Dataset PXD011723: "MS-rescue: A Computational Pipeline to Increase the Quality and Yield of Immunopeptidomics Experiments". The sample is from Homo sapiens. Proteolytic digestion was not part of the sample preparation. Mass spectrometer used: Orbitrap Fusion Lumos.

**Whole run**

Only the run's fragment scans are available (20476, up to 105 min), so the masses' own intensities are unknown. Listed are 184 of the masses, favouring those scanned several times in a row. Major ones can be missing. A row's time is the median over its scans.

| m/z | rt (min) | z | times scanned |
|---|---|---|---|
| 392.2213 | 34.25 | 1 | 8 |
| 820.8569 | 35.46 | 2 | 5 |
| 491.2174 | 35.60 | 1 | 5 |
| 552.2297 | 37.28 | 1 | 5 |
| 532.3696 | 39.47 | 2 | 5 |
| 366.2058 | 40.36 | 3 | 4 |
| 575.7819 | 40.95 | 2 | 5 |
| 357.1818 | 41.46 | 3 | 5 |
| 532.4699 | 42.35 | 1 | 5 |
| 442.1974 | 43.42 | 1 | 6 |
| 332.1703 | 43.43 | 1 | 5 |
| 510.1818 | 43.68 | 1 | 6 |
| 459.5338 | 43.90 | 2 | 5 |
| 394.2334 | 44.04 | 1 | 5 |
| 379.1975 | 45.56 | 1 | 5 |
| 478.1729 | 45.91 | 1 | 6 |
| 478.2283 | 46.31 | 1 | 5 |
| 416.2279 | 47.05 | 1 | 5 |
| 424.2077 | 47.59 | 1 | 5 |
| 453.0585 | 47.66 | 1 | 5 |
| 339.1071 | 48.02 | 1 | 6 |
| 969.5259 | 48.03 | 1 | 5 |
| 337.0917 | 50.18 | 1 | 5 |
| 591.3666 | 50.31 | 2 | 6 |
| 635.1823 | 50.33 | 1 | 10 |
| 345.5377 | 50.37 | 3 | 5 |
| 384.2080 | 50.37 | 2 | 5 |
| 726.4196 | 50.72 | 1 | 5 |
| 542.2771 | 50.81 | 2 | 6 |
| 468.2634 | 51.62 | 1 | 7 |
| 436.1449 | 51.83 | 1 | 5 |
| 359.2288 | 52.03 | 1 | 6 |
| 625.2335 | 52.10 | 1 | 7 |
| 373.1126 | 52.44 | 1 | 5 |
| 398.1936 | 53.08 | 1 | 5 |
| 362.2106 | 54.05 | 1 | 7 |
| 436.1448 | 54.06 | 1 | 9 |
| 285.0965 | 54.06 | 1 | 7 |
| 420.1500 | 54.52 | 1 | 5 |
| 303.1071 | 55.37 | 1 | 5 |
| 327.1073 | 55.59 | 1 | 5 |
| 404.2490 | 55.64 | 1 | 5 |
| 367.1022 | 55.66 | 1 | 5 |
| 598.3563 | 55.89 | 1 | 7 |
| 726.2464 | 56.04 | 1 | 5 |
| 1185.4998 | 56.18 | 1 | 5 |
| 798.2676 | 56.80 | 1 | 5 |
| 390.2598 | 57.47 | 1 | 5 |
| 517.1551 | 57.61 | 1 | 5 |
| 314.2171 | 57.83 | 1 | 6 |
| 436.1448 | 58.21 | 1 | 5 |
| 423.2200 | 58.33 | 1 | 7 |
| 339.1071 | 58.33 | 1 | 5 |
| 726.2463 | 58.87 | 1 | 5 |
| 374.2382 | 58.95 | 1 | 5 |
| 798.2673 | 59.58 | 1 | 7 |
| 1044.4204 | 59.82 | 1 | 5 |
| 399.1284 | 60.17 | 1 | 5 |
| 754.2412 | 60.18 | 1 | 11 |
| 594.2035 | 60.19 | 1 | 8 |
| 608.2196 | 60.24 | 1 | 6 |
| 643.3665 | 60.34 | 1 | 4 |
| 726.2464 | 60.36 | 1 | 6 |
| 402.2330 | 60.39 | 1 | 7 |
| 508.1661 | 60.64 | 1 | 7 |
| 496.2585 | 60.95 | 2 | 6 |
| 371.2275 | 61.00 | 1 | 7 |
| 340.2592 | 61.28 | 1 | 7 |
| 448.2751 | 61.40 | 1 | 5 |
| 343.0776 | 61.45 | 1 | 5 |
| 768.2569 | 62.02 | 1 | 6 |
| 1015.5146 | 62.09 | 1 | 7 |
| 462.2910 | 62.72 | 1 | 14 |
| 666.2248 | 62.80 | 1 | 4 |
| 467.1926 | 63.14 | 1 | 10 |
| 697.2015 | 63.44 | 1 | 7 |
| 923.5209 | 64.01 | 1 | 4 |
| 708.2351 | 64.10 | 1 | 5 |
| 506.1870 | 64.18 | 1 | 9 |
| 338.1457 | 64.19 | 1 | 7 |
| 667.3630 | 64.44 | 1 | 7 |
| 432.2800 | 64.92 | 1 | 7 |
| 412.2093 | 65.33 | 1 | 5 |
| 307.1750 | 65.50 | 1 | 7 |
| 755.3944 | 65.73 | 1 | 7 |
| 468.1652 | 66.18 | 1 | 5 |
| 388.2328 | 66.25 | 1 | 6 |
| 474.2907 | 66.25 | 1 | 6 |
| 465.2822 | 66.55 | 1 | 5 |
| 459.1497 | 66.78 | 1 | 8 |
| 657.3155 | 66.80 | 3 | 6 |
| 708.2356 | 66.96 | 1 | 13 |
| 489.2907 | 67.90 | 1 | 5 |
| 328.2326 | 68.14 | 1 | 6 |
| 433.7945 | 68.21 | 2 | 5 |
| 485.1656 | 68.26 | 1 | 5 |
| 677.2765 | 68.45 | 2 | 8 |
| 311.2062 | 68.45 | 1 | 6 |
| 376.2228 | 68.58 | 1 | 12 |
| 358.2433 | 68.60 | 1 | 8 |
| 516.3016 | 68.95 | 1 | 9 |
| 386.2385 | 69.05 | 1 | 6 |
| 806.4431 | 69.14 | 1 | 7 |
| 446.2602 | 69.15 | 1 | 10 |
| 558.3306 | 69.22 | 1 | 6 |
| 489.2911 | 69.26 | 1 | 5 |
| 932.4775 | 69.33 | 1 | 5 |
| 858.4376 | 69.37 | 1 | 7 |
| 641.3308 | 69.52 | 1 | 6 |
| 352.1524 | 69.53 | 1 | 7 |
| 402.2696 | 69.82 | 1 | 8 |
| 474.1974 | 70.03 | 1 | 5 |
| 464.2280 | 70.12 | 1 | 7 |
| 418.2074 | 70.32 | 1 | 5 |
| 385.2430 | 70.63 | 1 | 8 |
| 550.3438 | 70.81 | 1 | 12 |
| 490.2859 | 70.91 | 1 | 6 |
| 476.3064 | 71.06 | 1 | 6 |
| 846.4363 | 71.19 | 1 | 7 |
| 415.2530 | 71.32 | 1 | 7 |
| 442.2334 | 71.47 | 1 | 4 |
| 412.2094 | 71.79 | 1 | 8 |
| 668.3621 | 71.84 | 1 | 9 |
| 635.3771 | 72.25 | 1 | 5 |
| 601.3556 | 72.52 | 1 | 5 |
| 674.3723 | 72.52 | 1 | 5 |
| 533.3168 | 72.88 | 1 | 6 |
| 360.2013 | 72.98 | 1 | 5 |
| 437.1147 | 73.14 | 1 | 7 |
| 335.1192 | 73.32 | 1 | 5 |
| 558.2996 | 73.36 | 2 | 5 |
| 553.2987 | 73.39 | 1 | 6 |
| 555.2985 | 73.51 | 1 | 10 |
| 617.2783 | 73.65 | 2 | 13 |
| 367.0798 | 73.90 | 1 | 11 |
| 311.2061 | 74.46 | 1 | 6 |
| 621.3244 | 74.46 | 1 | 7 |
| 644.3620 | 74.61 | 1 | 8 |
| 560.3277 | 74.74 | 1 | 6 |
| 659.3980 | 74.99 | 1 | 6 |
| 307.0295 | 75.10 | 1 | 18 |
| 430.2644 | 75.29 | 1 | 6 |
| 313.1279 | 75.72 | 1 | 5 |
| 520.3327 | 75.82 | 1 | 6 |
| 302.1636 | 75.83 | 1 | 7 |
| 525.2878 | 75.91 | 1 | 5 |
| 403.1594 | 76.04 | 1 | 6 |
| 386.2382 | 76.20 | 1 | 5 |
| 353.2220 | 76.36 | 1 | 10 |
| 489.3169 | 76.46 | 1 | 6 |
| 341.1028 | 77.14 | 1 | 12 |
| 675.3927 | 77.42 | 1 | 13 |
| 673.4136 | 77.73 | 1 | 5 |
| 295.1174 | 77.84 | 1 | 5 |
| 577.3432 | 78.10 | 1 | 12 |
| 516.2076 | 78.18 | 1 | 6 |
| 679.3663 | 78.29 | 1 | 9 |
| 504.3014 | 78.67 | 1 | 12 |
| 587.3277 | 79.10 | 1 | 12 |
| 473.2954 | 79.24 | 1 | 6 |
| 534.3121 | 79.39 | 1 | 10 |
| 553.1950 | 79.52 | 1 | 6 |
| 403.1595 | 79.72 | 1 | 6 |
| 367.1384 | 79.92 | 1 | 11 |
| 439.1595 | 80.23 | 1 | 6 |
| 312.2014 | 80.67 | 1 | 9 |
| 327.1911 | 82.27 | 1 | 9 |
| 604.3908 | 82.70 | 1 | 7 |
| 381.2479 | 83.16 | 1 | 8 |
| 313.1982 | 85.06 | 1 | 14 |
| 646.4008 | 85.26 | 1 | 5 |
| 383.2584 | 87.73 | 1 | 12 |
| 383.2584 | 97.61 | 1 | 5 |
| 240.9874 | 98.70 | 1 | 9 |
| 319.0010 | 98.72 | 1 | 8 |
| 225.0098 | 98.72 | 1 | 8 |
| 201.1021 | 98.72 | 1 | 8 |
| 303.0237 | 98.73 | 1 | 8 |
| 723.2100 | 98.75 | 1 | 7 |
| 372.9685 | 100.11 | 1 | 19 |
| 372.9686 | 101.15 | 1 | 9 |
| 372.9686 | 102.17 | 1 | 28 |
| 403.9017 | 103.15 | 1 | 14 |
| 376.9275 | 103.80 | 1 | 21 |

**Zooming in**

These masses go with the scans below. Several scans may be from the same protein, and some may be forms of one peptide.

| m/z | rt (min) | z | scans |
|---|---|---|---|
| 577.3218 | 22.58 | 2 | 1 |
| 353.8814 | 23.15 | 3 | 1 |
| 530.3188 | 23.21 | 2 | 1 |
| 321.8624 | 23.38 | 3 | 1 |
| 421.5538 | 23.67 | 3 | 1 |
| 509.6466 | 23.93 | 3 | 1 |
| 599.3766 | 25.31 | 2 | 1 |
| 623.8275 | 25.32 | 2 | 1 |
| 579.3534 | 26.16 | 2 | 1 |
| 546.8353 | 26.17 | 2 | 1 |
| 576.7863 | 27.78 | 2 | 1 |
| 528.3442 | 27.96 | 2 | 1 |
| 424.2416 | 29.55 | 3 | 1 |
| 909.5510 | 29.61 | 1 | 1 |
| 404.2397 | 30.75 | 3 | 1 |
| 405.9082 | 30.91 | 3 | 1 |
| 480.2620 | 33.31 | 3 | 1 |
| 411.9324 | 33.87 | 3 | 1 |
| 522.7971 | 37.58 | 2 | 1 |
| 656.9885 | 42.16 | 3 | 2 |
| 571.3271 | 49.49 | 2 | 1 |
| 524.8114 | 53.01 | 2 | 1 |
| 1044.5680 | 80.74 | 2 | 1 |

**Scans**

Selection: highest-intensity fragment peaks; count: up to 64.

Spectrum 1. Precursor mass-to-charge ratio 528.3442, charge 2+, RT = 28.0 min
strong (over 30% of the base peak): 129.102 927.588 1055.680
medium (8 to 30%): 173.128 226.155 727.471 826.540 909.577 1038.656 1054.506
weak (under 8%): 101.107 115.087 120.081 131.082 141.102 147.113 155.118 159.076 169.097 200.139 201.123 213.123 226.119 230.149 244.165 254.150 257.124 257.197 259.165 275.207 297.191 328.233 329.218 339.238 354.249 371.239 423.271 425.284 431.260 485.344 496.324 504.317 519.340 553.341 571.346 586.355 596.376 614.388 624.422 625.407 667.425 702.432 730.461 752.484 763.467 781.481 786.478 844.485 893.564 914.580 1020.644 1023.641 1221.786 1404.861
Leading candidate: KTVIEPLKK (0.99)
Assignments: p 1055.68 | y1-18 129.10 | y8 927.59 | y7 826.54 | b8 909.58 | y6 727.47 | y4 485.34 | p-18^2 519.34 | y1 147.11 | b7 781.48 | y2-18 257.20 | b2 230.15 | y5 614.39 | y2 275.21 | b5 571.35 | y5-18 596.38 | internal PLK 339.24 | b7-18 763.47 | a1 101.11 | b3 329.22 | b2-17 213.12

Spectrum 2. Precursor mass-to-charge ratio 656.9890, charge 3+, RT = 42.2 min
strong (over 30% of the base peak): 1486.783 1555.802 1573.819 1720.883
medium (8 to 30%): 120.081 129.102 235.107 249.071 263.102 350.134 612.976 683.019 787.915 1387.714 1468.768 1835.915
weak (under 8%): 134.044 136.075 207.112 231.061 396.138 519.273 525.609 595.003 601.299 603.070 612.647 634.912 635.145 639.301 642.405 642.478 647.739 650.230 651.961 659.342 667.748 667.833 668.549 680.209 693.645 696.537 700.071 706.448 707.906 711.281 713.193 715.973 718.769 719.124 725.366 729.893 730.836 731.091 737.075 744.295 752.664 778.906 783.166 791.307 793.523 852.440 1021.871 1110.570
Leading candidate: TDRETGKLKGEATVSFDD (0.90)
Assignments: b14 1486.78 | b15 1573.82 | b15-18 1555.80 | b16 1720.88 | b13 1387.71 | b17 1835.92 | y2 249.07 | immonium F 120.08 | b14-18 1468.77 | internal FD 263.10 | internal SF 235.11 | internal SFD 350.13 | b16-17^2 852.44 | y3 396.14 | internal SF-28 207.11 | y1 134.04 | y14-18^2 725.37 | y2-18 231.06

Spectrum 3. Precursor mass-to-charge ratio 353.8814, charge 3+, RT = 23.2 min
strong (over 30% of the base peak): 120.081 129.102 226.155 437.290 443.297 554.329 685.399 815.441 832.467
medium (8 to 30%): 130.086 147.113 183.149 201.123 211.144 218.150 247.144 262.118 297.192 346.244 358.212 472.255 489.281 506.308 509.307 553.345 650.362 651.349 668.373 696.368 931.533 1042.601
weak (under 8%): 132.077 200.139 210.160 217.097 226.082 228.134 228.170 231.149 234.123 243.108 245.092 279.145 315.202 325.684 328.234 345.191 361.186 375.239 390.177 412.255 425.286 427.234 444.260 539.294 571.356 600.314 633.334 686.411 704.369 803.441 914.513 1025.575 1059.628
Leading candidate: KVFNQPKAK (0.99)
Assignments: y4 443.30 | y1-18 129.10 | immonium F 120.08 | y7 832.47 | y6 685.40 | internal PK 226.16 | y7-17 815.44 | y5-17 554.33 | y2 218.15 | y6-17 668.37 | y3 346.24 | internal FN 262.12 | b4-17 472.26 | internal PKA 297.19 | y2-17 201.12 | b2-17 211.14 | b4 489.28 | y1 147.11 | y8 931.53 | internal VF 247.14 | y1-17 130.09 | b3-17 358.21 | b3 375.24 | y5 571.36 | internal NQ 243.11 | y4-18 425.29 | y8-17 914.51 | y2-18 200.14 | b5-17 600.31 | p 1059.63 | internal FNQ 390.18 | b2 228.17 | y3-18 328.23 | internal VFN 361.19 | b2-18 210.16 | internal FN-28 234.12

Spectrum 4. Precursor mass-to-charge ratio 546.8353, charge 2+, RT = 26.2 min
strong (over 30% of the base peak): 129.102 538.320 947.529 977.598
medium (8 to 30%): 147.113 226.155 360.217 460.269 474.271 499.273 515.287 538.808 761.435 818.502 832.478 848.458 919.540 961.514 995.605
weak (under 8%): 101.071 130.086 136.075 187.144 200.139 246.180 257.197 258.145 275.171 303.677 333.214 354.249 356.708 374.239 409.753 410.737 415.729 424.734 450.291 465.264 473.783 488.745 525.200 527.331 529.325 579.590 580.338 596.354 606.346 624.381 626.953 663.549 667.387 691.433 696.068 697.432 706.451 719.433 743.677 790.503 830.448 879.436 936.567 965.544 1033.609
Leading candidate: RLAQHLVQK (0.99)
Assignments: y1-18 129.10 | p-17^2 538.32 | b7 818.50 | y8-17^2 460.27 | y1 147.11 | y8-17 919.54 | b6^2 360.22 | y1-17 130.09 | b8^2 473.78 | y2 275.17 | y2-17 258.15 | b6 719.43 | b8-17^2 465.26 | b7^2 409.75 | a6 691.43 | y3 374.24 | immonium Q 101.07 | b5 606.35 | b5^2 303.68 | a7 790.50 | y5 624.38 | y8 936.57
Probable co-eluting peptide: RLKEAYSVK, charge 2, m/z 547.32; its peaks: y2 246.18 | y3 333.21 | b4 527.33 | b6 761.44 | b7 848.46 | b8 947.53

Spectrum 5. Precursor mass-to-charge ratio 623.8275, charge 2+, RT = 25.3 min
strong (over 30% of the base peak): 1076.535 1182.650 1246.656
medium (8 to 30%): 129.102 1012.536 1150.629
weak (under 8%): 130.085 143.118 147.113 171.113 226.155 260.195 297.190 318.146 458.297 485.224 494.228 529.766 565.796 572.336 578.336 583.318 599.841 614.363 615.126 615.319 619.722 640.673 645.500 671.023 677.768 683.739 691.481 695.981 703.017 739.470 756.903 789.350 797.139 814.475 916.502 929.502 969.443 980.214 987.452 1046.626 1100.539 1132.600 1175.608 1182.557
Leading candidate: AVM[Oxidation]DNKNPTIK (0.99)
Assignments: y9 1076.54 | y1-18 129.10 | y9-64 1012.54 | y10 1175.61 | y8 929.50 | y1 147.11 | y4 458.30 | b9 987.45 | a2 143.12 | p-17^2 615.32 | b9-18 969.44 | b7 789.35 | b2 171.11 | y7 814.48 | b10 1100.54 | y2 260.20 | y1-17 130.09 | b3 318.15 | y5 572.34 | b9-18^2 485.22 | b9^2 494.23 | y9-18^2 529.77

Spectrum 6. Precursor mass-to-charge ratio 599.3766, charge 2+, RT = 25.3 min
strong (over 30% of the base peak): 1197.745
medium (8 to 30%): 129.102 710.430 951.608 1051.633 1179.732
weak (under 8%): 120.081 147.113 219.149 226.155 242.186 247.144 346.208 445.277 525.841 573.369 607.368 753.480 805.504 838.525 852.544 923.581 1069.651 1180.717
Leading candidate: FVLKHKVAQK (0.99)
Assignments: p 1197.75 | y8 951.61 | y1-18 129.10 | y6 710.43 | b9 1051.63 | y7 838.53 | b2 247.14 | a2 219.15 | b8 923.58 | y5 573.37 | y3 346.21 | b5-18 607.37 | b7 852.54 | y9^2 525.84 | immonium F 120.08 | y1 147.11 | y4 445.28 | b6 753.48

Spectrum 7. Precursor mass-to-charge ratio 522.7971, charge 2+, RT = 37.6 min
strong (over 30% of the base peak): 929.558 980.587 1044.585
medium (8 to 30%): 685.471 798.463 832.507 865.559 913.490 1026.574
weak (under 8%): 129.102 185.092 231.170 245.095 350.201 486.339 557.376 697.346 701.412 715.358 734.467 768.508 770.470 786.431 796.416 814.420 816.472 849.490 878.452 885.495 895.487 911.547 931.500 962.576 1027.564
Leading candidate: DPM[Oxidation]KARVVL (0.99)
Assignments: y8 929.56 | p 1044.59 | y8-64 865.56 | b8 913.49 | y7 832.51 | y6 685.47 | y5 557.38 | b7 814.42 | y7-64 768.51 | a8 885.50 | b8-64 849.49 | b6-18 697.35 | b6 715.36 | a7 786.43 | y4 486.34 | b8-18 895.49 | a2 185.09 | internal PM[Oxidation] 245.10 | b7-18 796.42 | y2 231.17

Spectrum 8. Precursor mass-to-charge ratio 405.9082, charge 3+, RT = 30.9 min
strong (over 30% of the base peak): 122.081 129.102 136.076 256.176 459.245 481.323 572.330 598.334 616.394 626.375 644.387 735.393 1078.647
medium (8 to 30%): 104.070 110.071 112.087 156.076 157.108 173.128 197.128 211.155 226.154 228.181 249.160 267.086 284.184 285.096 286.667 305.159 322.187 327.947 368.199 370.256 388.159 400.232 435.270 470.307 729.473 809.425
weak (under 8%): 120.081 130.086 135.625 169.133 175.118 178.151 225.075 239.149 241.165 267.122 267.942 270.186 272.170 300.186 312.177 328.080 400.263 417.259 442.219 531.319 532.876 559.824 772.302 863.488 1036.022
Leading candidate: RVPKYIFRH (0.99)
Assignments: y4 572.33 | b4 481.32 | y3 459.25 | immonium Y 136.08 | a5 616.39 | y5 735.39 | b2 256.18 | b5-18 626.38 | b5 644.39 | a2 228.18 | immonium H 110.07 | internal PK 226.15 | y1 156.08 | p-17^3 400.23 | y4^2 286.67 | y5^2 368.20 | immonium R-17 112.09 | internal VP 197.13 | y6 863.49 | y2 312.18 | internal IFR 417.26 | b4^2 241.17 | internal VP-28 169.13 | b2-17^2 120.08 | b2-17 239.15 | y3-17 442.22

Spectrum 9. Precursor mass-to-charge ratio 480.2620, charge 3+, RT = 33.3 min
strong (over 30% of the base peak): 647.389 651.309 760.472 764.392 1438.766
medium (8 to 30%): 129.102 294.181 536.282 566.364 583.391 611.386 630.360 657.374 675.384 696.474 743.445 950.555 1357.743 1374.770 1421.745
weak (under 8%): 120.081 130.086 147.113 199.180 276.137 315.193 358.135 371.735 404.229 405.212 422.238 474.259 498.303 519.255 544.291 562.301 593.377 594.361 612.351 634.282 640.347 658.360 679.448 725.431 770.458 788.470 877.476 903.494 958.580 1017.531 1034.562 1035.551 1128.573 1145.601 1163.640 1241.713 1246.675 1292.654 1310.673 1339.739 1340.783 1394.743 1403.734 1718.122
Leading candidate: KM[Oxidation]KGTLIDNQFK (0.99)
Assignments: y5 651.31 | y6 764.39 | p 1438.77 | a7 760.47 | a6 647.39 | b6 675.38 | y1-18 129.10 | y4 536.28 | b6-64 611.39 | b6-18 657.37 | y2 294.18 | b5 562.30 | y5-17 634.28 | y7 877.48 | internal DNQ 358.14 | b8 903.49 | immonium F 120.08 | y1 147.11 | y11 1310.67 | b7 788.47 | b9 1017.53 | y11-64 1246.68 | b6-17 658.36 | b10 1145.60 | y3-17 405.21 | y1-17 130.09 | y9 1035.55 | y4-17 519.26 | b5-18 544.29 | b3 404.23 | b10-17 1128.57 | y3 422.24 | b2 276.14 | p-18^3 474.26 | b5-64 498.30 | b7-18 770.46 | y10 1163.64 | b11 1292.65

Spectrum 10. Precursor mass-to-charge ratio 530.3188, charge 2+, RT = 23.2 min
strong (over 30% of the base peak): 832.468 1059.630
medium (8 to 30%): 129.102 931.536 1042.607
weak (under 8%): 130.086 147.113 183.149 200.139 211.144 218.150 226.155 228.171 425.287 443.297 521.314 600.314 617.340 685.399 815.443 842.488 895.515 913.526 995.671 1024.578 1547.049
Same neutral mass as scan 3, at another charge and at about the same time. Shared peaks include that scan's b2, y1, y2, y4, y6, y7 and y8.
Leading candidate: KVFNQPKAK (0.99)
Assignments: p 1059.63 | y7 832.47 | y1-18 129.10 | y8 931.54 | b8 913.53 | y4 443.30 | y6 685.40 | p-18^2 521.31 | b7 842.49 | y2 218.15 | b2 228.17 | y1 147.11 | b5-17 600.31 | b5 617.34 | b8-18 895.52 | y2-18 200.14 | y7-17 815.44 | y4-18 425.29 | b2-17 211.14 | y1-17 130.09

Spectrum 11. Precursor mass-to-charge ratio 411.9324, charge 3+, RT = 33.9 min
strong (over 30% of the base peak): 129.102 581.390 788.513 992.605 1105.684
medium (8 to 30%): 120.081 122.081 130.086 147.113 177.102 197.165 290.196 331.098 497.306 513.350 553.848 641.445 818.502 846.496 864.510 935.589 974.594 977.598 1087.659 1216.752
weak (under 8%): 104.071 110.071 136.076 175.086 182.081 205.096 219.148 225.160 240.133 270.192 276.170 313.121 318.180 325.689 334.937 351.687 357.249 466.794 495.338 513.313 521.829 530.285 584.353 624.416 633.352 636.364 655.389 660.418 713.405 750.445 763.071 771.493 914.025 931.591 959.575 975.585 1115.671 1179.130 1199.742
Leading candidate: KIGFFKRPLK (0.99)
Assignments: y8 992.61 | y9 1105.68 | y1-18 129.10 | y6 788.51 | immonium F 120.08 | y7 935.59 | y5 641.45 | b8 974.59 | y4 513.35 | internal GF-28 177.10 | y1-17 130.09 | y1 147.11 | y6-17 771.49 | y3 357.25 | y4-18 495.34 | y8-17 975.59 | internal GF 205.10 | b2-17 225.16 | internal IGF 318.18 | y5-17 624.42 | internal FK 276.17

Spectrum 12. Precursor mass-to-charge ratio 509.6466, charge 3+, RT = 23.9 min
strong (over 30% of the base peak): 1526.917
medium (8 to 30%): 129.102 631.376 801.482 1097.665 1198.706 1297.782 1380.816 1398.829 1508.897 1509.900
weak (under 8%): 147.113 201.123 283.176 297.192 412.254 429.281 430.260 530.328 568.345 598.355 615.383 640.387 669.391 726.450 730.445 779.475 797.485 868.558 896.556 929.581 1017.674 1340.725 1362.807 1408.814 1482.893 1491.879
Leading candidate: KTVTPAKAVTTPGKK (0.99)
Assignments: p 1526.92 | y14 1398.83 | y1-18 129.10 | y11 1097.67 | y8 801.48 | y12 1198.71 | b14 1380.82 | y6 631.38 | y13 1297.78 | y7 730.45 | y4 429.28 | b8 797.49 | b6 598.36 | y9 929.58 | internal PGK 283.18 | b8-18 779.48 | b9 896.56 | b7 726.45 | y5 530.33 | y1 147.11 | a9 868.56 | internal PAK 297.19 | b14-18 1362.81 | internal PAKAVT 568.35 | internal TV 201.12 | b4-18 412.25 | y13-18^2 640.39

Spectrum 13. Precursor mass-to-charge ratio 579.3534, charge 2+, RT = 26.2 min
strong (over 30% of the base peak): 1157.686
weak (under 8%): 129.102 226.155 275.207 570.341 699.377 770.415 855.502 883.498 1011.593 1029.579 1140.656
Leading candidate: RTNEVVAIKK (0.90)
Assignments: b8 883.50 | y1-18 129.10 | b7 770.42 | b9 1011.59 | a8 855.50 | y2 275.21 | b6 699.38

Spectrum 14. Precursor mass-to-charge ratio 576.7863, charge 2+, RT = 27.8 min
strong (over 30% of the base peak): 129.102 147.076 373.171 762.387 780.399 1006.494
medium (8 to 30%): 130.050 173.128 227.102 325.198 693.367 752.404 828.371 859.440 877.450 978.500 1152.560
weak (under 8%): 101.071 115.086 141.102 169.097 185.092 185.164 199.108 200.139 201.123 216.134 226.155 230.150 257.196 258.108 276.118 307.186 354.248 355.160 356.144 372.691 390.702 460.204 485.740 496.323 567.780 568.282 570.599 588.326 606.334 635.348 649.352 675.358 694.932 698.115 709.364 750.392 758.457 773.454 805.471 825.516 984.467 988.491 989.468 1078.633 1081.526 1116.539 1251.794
Leading candidate: APRPPSSSPEQ (0.99)
Assignments: b10 1006.49 | b8 780.40 | y3 373.17 | y1 147.08 | b8-18 762.39 | p 1152.56 | a10 978.50 | a8 752.40 | internal PE 227.10 | y8 828.37 | y1-17 130.05 | b9 877.45 | b7 693.37 | b3 325.20 | b9-18 859.44 | y3-18 355.16 | y10 1081.53 | y4 460.20 | y2-18 258.11 | b6 606.33 | y9 984.47 | internal PE-28 199.11 | y2 276.12 | y3-17 356.14 | b8^2 390.70 | b2 169.10 | b7-18 675.36 | immonium Q 101.07 | p-18^2 567.78 | a2 141.10 | b10-18 988.49 | internal PS 185.09 | b6-18 588.33 | b3-18 307.19 | b10-17 989.47

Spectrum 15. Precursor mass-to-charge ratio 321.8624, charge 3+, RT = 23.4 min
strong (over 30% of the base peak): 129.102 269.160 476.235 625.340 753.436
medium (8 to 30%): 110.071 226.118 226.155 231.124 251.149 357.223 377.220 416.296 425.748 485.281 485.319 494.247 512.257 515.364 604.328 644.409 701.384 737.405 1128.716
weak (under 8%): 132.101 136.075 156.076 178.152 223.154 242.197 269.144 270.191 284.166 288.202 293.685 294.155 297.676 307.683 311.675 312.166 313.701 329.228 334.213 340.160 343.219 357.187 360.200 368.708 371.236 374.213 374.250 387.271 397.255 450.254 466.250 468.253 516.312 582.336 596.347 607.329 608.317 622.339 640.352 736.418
Leading candidate: LPKGGNKHL (0.99)
Assignments: y6 625.34 | y2 269.16 | y7 753.44 | immonium H 110.07 | y8^2 425.75 | y7^2 377.22 | y2-18 251.15 | internal KGGN 357.19 | internal PKGGNK 582.34 | b6^2 284.17 | y7-17^2 368.71 | y3 397.26 | y1 132.10 | y6-17 608.32

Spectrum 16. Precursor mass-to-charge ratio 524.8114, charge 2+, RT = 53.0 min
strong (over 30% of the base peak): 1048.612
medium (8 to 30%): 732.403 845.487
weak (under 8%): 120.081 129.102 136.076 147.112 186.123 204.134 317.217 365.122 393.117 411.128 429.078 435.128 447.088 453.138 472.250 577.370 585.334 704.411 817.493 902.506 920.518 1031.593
Leading candidate: RVTDLFIGK (0.99)
Assignments: p 1048.61 | b6 732.40 | b7 845.49 | y2 204.13 | a7 817.49 | y1-18 129.10 | b8 902.51 | b5 585.33 | b4 472.25 | y3 317.22 | immonium F 120.08 | y1 147.11 | y2-18 186.12 | a6 704.41 | y5 577.37

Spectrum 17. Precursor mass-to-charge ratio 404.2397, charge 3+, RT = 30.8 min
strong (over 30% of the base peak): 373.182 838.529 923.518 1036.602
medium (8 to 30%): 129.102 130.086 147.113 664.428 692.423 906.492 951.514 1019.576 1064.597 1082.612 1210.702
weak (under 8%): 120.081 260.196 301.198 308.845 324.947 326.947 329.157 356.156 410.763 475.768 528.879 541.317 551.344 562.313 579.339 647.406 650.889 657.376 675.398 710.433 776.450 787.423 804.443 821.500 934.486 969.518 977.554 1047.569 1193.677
Leading candidate: RTDKRFFLK (0.99)
Assignments: a8 1036.60 | a7 923.52 | y6 838.53 | b3 373.18 | b7 951.51 | b8 1064.60 | p 1210.70 | y1-18 129.10 | y1-17 130.09 | y1 147.11 | y6-17 821.50 | b6 804.44 | b5 657.38 | y5 710.43 | internal KRFF 579.34 | a6 776.45 | b6-17 787.42 | immonium F 120.08 | b7-17 934.49 | b3-17 356.16 | b8-17 1047.57 | y2 260.20

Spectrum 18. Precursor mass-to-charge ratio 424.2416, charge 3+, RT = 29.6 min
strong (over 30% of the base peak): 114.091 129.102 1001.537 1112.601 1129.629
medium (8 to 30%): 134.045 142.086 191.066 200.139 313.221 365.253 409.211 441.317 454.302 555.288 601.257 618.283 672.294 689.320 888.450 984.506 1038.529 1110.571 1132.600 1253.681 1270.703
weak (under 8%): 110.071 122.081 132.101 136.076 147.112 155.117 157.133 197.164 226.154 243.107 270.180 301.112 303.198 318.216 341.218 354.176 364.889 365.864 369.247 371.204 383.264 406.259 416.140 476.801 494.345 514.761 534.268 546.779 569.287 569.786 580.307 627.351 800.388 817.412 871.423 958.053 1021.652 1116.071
Leading candidate: [Acetyl]-VKLAKAGKNQGD (0.99)
Assignments: y11 1129.63 | y11-17 1112.60 | a1 114.09 | y10 1001.54 | y7 689.32 | y9 888.45 | p 1270.70 | y6 618.28 | b1 142.09 | y8^2 409.21 | y1 134.05 | y10-17 984.51 | internal AK 200.14 | b4 454.30 | internal KLAK 441.32 | y6-17 601.26 | y7-17 672.29 | y2 191.07 | b3-18 365.25 | internal KLA 313.22 | b3 383.26 | y8 817.41 | y8-17 800.39 | y4-17 416.14 | b2 270.18 | y3-18 301.11 | internal KNQ 371.20 | b9^2 476.80 | b6-18^2 318.22 | internal NQ 243.11 | y9-17 871.42

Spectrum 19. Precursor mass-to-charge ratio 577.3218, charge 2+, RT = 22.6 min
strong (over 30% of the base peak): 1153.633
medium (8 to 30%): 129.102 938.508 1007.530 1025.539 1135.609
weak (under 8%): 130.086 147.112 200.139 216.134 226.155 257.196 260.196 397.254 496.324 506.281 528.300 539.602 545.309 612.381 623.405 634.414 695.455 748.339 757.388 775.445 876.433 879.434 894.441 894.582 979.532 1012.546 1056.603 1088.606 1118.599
Leading candidate: KSYYSKHLK (0.99)
Assignments: p 1153.63 | y8 1025.54 | y1-18 129.10 | b8 1007.53 | y7 938.51 | y6 775.45 | y3 397.25 | b7 894.44 | y5 612.38 | y1 147.11 | b7-18 876.43 | b6 757.39 | y2 260.20 | a8 979.53 | b2 216.13 | y1-17 130.09

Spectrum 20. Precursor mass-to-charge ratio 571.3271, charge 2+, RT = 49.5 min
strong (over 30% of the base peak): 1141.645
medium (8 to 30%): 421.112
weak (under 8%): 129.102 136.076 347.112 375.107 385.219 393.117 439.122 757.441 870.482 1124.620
Leading candidate: RLDQPFIPR (0.90)
Assignments: p 1141.65 | b3 385.22 | y6 757.44 | b7 870.48

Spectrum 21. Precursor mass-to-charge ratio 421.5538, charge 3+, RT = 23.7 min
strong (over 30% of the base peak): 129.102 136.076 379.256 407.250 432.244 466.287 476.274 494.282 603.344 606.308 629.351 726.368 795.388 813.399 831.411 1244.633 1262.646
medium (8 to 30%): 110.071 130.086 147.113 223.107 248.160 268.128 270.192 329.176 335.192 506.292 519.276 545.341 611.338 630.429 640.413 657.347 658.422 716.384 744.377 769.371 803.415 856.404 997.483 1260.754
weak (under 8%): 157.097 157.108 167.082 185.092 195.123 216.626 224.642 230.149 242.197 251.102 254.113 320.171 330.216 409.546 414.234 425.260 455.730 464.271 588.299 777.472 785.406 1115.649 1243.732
Leading candidate: RLHSYSSPSTK (0.99)
Assignments: b3 407.25 | y6 606.31 | b4 494.28 | p 1262.65 | b7-18 813.40 | y4 432.24 | y1-18 129.10 | a5 629.35 | immonium Y 136.08 | a3 379.26 | b6-18 726.37 | b7 831.41 | b4-18 476.27 | a4 466.29 | internal SY-28 223.11 | y5 519.28 | y1 147.11 | b6 744.38 | y8 856.40 | y7 769.37 | y2 248.16 | y1-17 130.09 | b2 270.19 | immonium H 110.07 | a7 803.42 | b9-18 997.48 | y3 335.19 | b5 657.35 | b5^2 329.18 | a6 716.38 | y2-18 230.15 | internal SP 185.09 | y4-18 414.23 | b8-18^2 455.73 | a2 242.20 | internal SP-18 167.08 | internal SY 251.10 | y6-18 588.30 | internal SP-28 157.10 | y4^2 216.63 | b3-18^2 195.12 | b5-18^2 320.17

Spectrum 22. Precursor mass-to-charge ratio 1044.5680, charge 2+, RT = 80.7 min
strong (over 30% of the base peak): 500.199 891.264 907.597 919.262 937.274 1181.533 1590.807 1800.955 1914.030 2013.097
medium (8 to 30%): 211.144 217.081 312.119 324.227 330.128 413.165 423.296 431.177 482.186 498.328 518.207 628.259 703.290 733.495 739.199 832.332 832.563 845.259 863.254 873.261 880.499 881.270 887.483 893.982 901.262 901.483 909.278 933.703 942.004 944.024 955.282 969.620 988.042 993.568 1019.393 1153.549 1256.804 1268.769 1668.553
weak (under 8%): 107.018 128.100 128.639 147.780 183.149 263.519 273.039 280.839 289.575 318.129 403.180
Leading candidate: [Acetyl]-ATDTSQGELVHPKALPLIVG (0.99)
Assignments: b15 1590.81 | b19 2013.10 | b18 1914.03 | b11 1181.53 | b17 1800.96 | b5-18 500.20 | y9 907.60 | b4 431.18 | y5 498.33 | internal LPL 324.23 | y12 1256.80 | b7 703.29 | b3 330.13 | internal PLIV 423.30 | b5 518.21 | b8 832.33 | b4-18 413.17 | a11 1153.55 | y19^2 988.04 | b3-18 312.12 | internal LP 211.14 | b6-18 628.26 | internal TD 217.08 | a4 403.18 | internal TDT 318.13 | internal LP-28 183.15

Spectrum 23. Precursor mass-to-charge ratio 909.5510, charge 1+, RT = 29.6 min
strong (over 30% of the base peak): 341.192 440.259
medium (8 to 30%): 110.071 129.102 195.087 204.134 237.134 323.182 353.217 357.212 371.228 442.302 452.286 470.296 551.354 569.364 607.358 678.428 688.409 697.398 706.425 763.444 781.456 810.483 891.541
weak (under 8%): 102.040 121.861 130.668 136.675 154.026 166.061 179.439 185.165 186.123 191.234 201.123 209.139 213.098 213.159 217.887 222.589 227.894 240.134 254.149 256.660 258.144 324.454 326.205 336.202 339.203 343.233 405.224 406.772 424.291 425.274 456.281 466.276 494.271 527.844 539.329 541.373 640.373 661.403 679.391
Leading candidate: VLGTVVHGK (0.99)
Assignments: y3 341.19 | y4 440.26 | b5-18 452.29 | b4 371.23 | b7 706.43 | a7 678.43 | b5 470.30 | p-18 891.54 | y3-18 323.18 | b4-18 353.22 | internal VH 237.13 | immonium H 110.07 | internal HG 195.09 | internal GTVV 357.21 | a5 442.30 | y7 697.40 | y2 204.13 | b8 763.44 | y1-18 129.10 | b6-18 551.35 | b6 569.36 | y8 810.48 | b7-18 688.41 | internal GTV-18 240.13 | y5 539.33 | b2 213.16 | a6 541.37 | internal GTV 258.14 | y7-18 679.39 | y6 640.37 | a4 343.23 | internal VVH 336.20 | internal VH-28 209.14 | y2-18 186.12 | a2 185.17 | internal TV 201.12

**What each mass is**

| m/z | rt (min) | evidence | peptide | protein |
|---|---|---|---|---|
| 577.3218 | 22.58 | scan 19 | KSYYSKHLK | ZNF337 |
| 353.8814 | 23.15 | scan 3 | KVFNQPKAK | CKAP5 |
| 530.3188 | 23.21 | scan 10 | KVFNQPKAK | CKAP5 |
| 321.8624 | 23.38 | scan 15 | LPKGGNKHL | RTTN |
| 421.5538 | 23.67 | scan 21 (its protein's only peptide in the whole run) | RLHSYSSPSTK | RBM15 (rests on one peptide) |
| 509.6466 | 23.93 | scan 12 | KTVTPAKAVTTPGKK | NCL |
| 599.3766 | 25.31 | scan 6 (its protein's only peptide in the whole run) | FVLKHKVAQK | SSR3 (rests on one peptide) |
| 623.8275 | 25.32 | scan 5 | AVM[Oxidation]DNKNPTIK | CKAP5 |
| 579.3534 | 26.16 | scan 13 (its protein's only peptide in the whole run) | RTNEVVAIKK | TAOK1 (rests on one peptide) |
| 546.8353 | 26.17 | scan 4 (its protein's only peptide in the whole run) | RLAQHLVQK | NBPF1 (or a close relative) (rests on one peptide) |
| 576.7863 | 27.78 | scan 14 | APRPPSSSPEQ | PPP6R3 |
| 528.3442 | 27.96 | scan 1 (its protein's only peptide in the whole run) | KTVIEPLKK | BIN3 (rests on one peptide) |
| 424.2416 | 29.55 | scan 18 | [Acetyl]-VKLAKAGKNQGD | NCL |
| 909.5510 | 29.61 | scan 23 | VLGTVVHGK | MTCH2 |
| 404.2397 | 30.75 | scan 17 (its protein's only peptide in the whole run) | RTDKRFFLK | ORC5 (rests on one peptide) |
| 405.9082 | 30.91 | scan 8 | RVPKYIFRH | ALAS1 |
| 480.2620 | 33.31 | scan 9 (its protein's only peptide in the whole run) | KM[Oxidation]KGTLIDNQFK | STEEP1 (rests on one peptide) |
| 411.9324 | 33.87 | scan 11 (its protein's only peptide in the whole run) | KIGFFKRPLK | ITGA1 (rests on one peptide) |
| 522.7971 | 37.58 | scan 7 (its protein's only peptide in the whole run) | DPM[Oxidation]KARVVL | SRP9 (rests on one peptide) |
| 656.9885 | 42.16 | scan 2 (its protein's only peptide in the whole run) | TDRETGKLKGEATVSFDD | FUS (rests on one peptide) |
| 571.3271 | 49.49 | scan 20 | RLDQPFIPR | KIF18B |
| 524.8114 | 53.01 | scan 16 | RVTDLFIGK | RTTN |
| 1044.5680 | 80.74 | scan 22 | [Acetyl]-ATDTSQGELVHPKALPLIVG | HP1BP3 |

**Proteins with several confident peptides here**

- Scans 3, 5 and 10: 2 peptides of Cytoskeleton-associated protein 5 (CKAP5, Q14008). These scans cover residues 96-104 and 403-413 of its 2032 residues.
- Scans 12 and 18: 2 peptides of Nucleolin (NCL, P19338). These scans cover residues 2-13 and 96-110 of its 710 residues.
- Scans 15 and 16: 2 peptides of Rotatin (RTTN, Q86VV8). These scans cover residues 803-811 and 2063-2071 of its 2226 residues.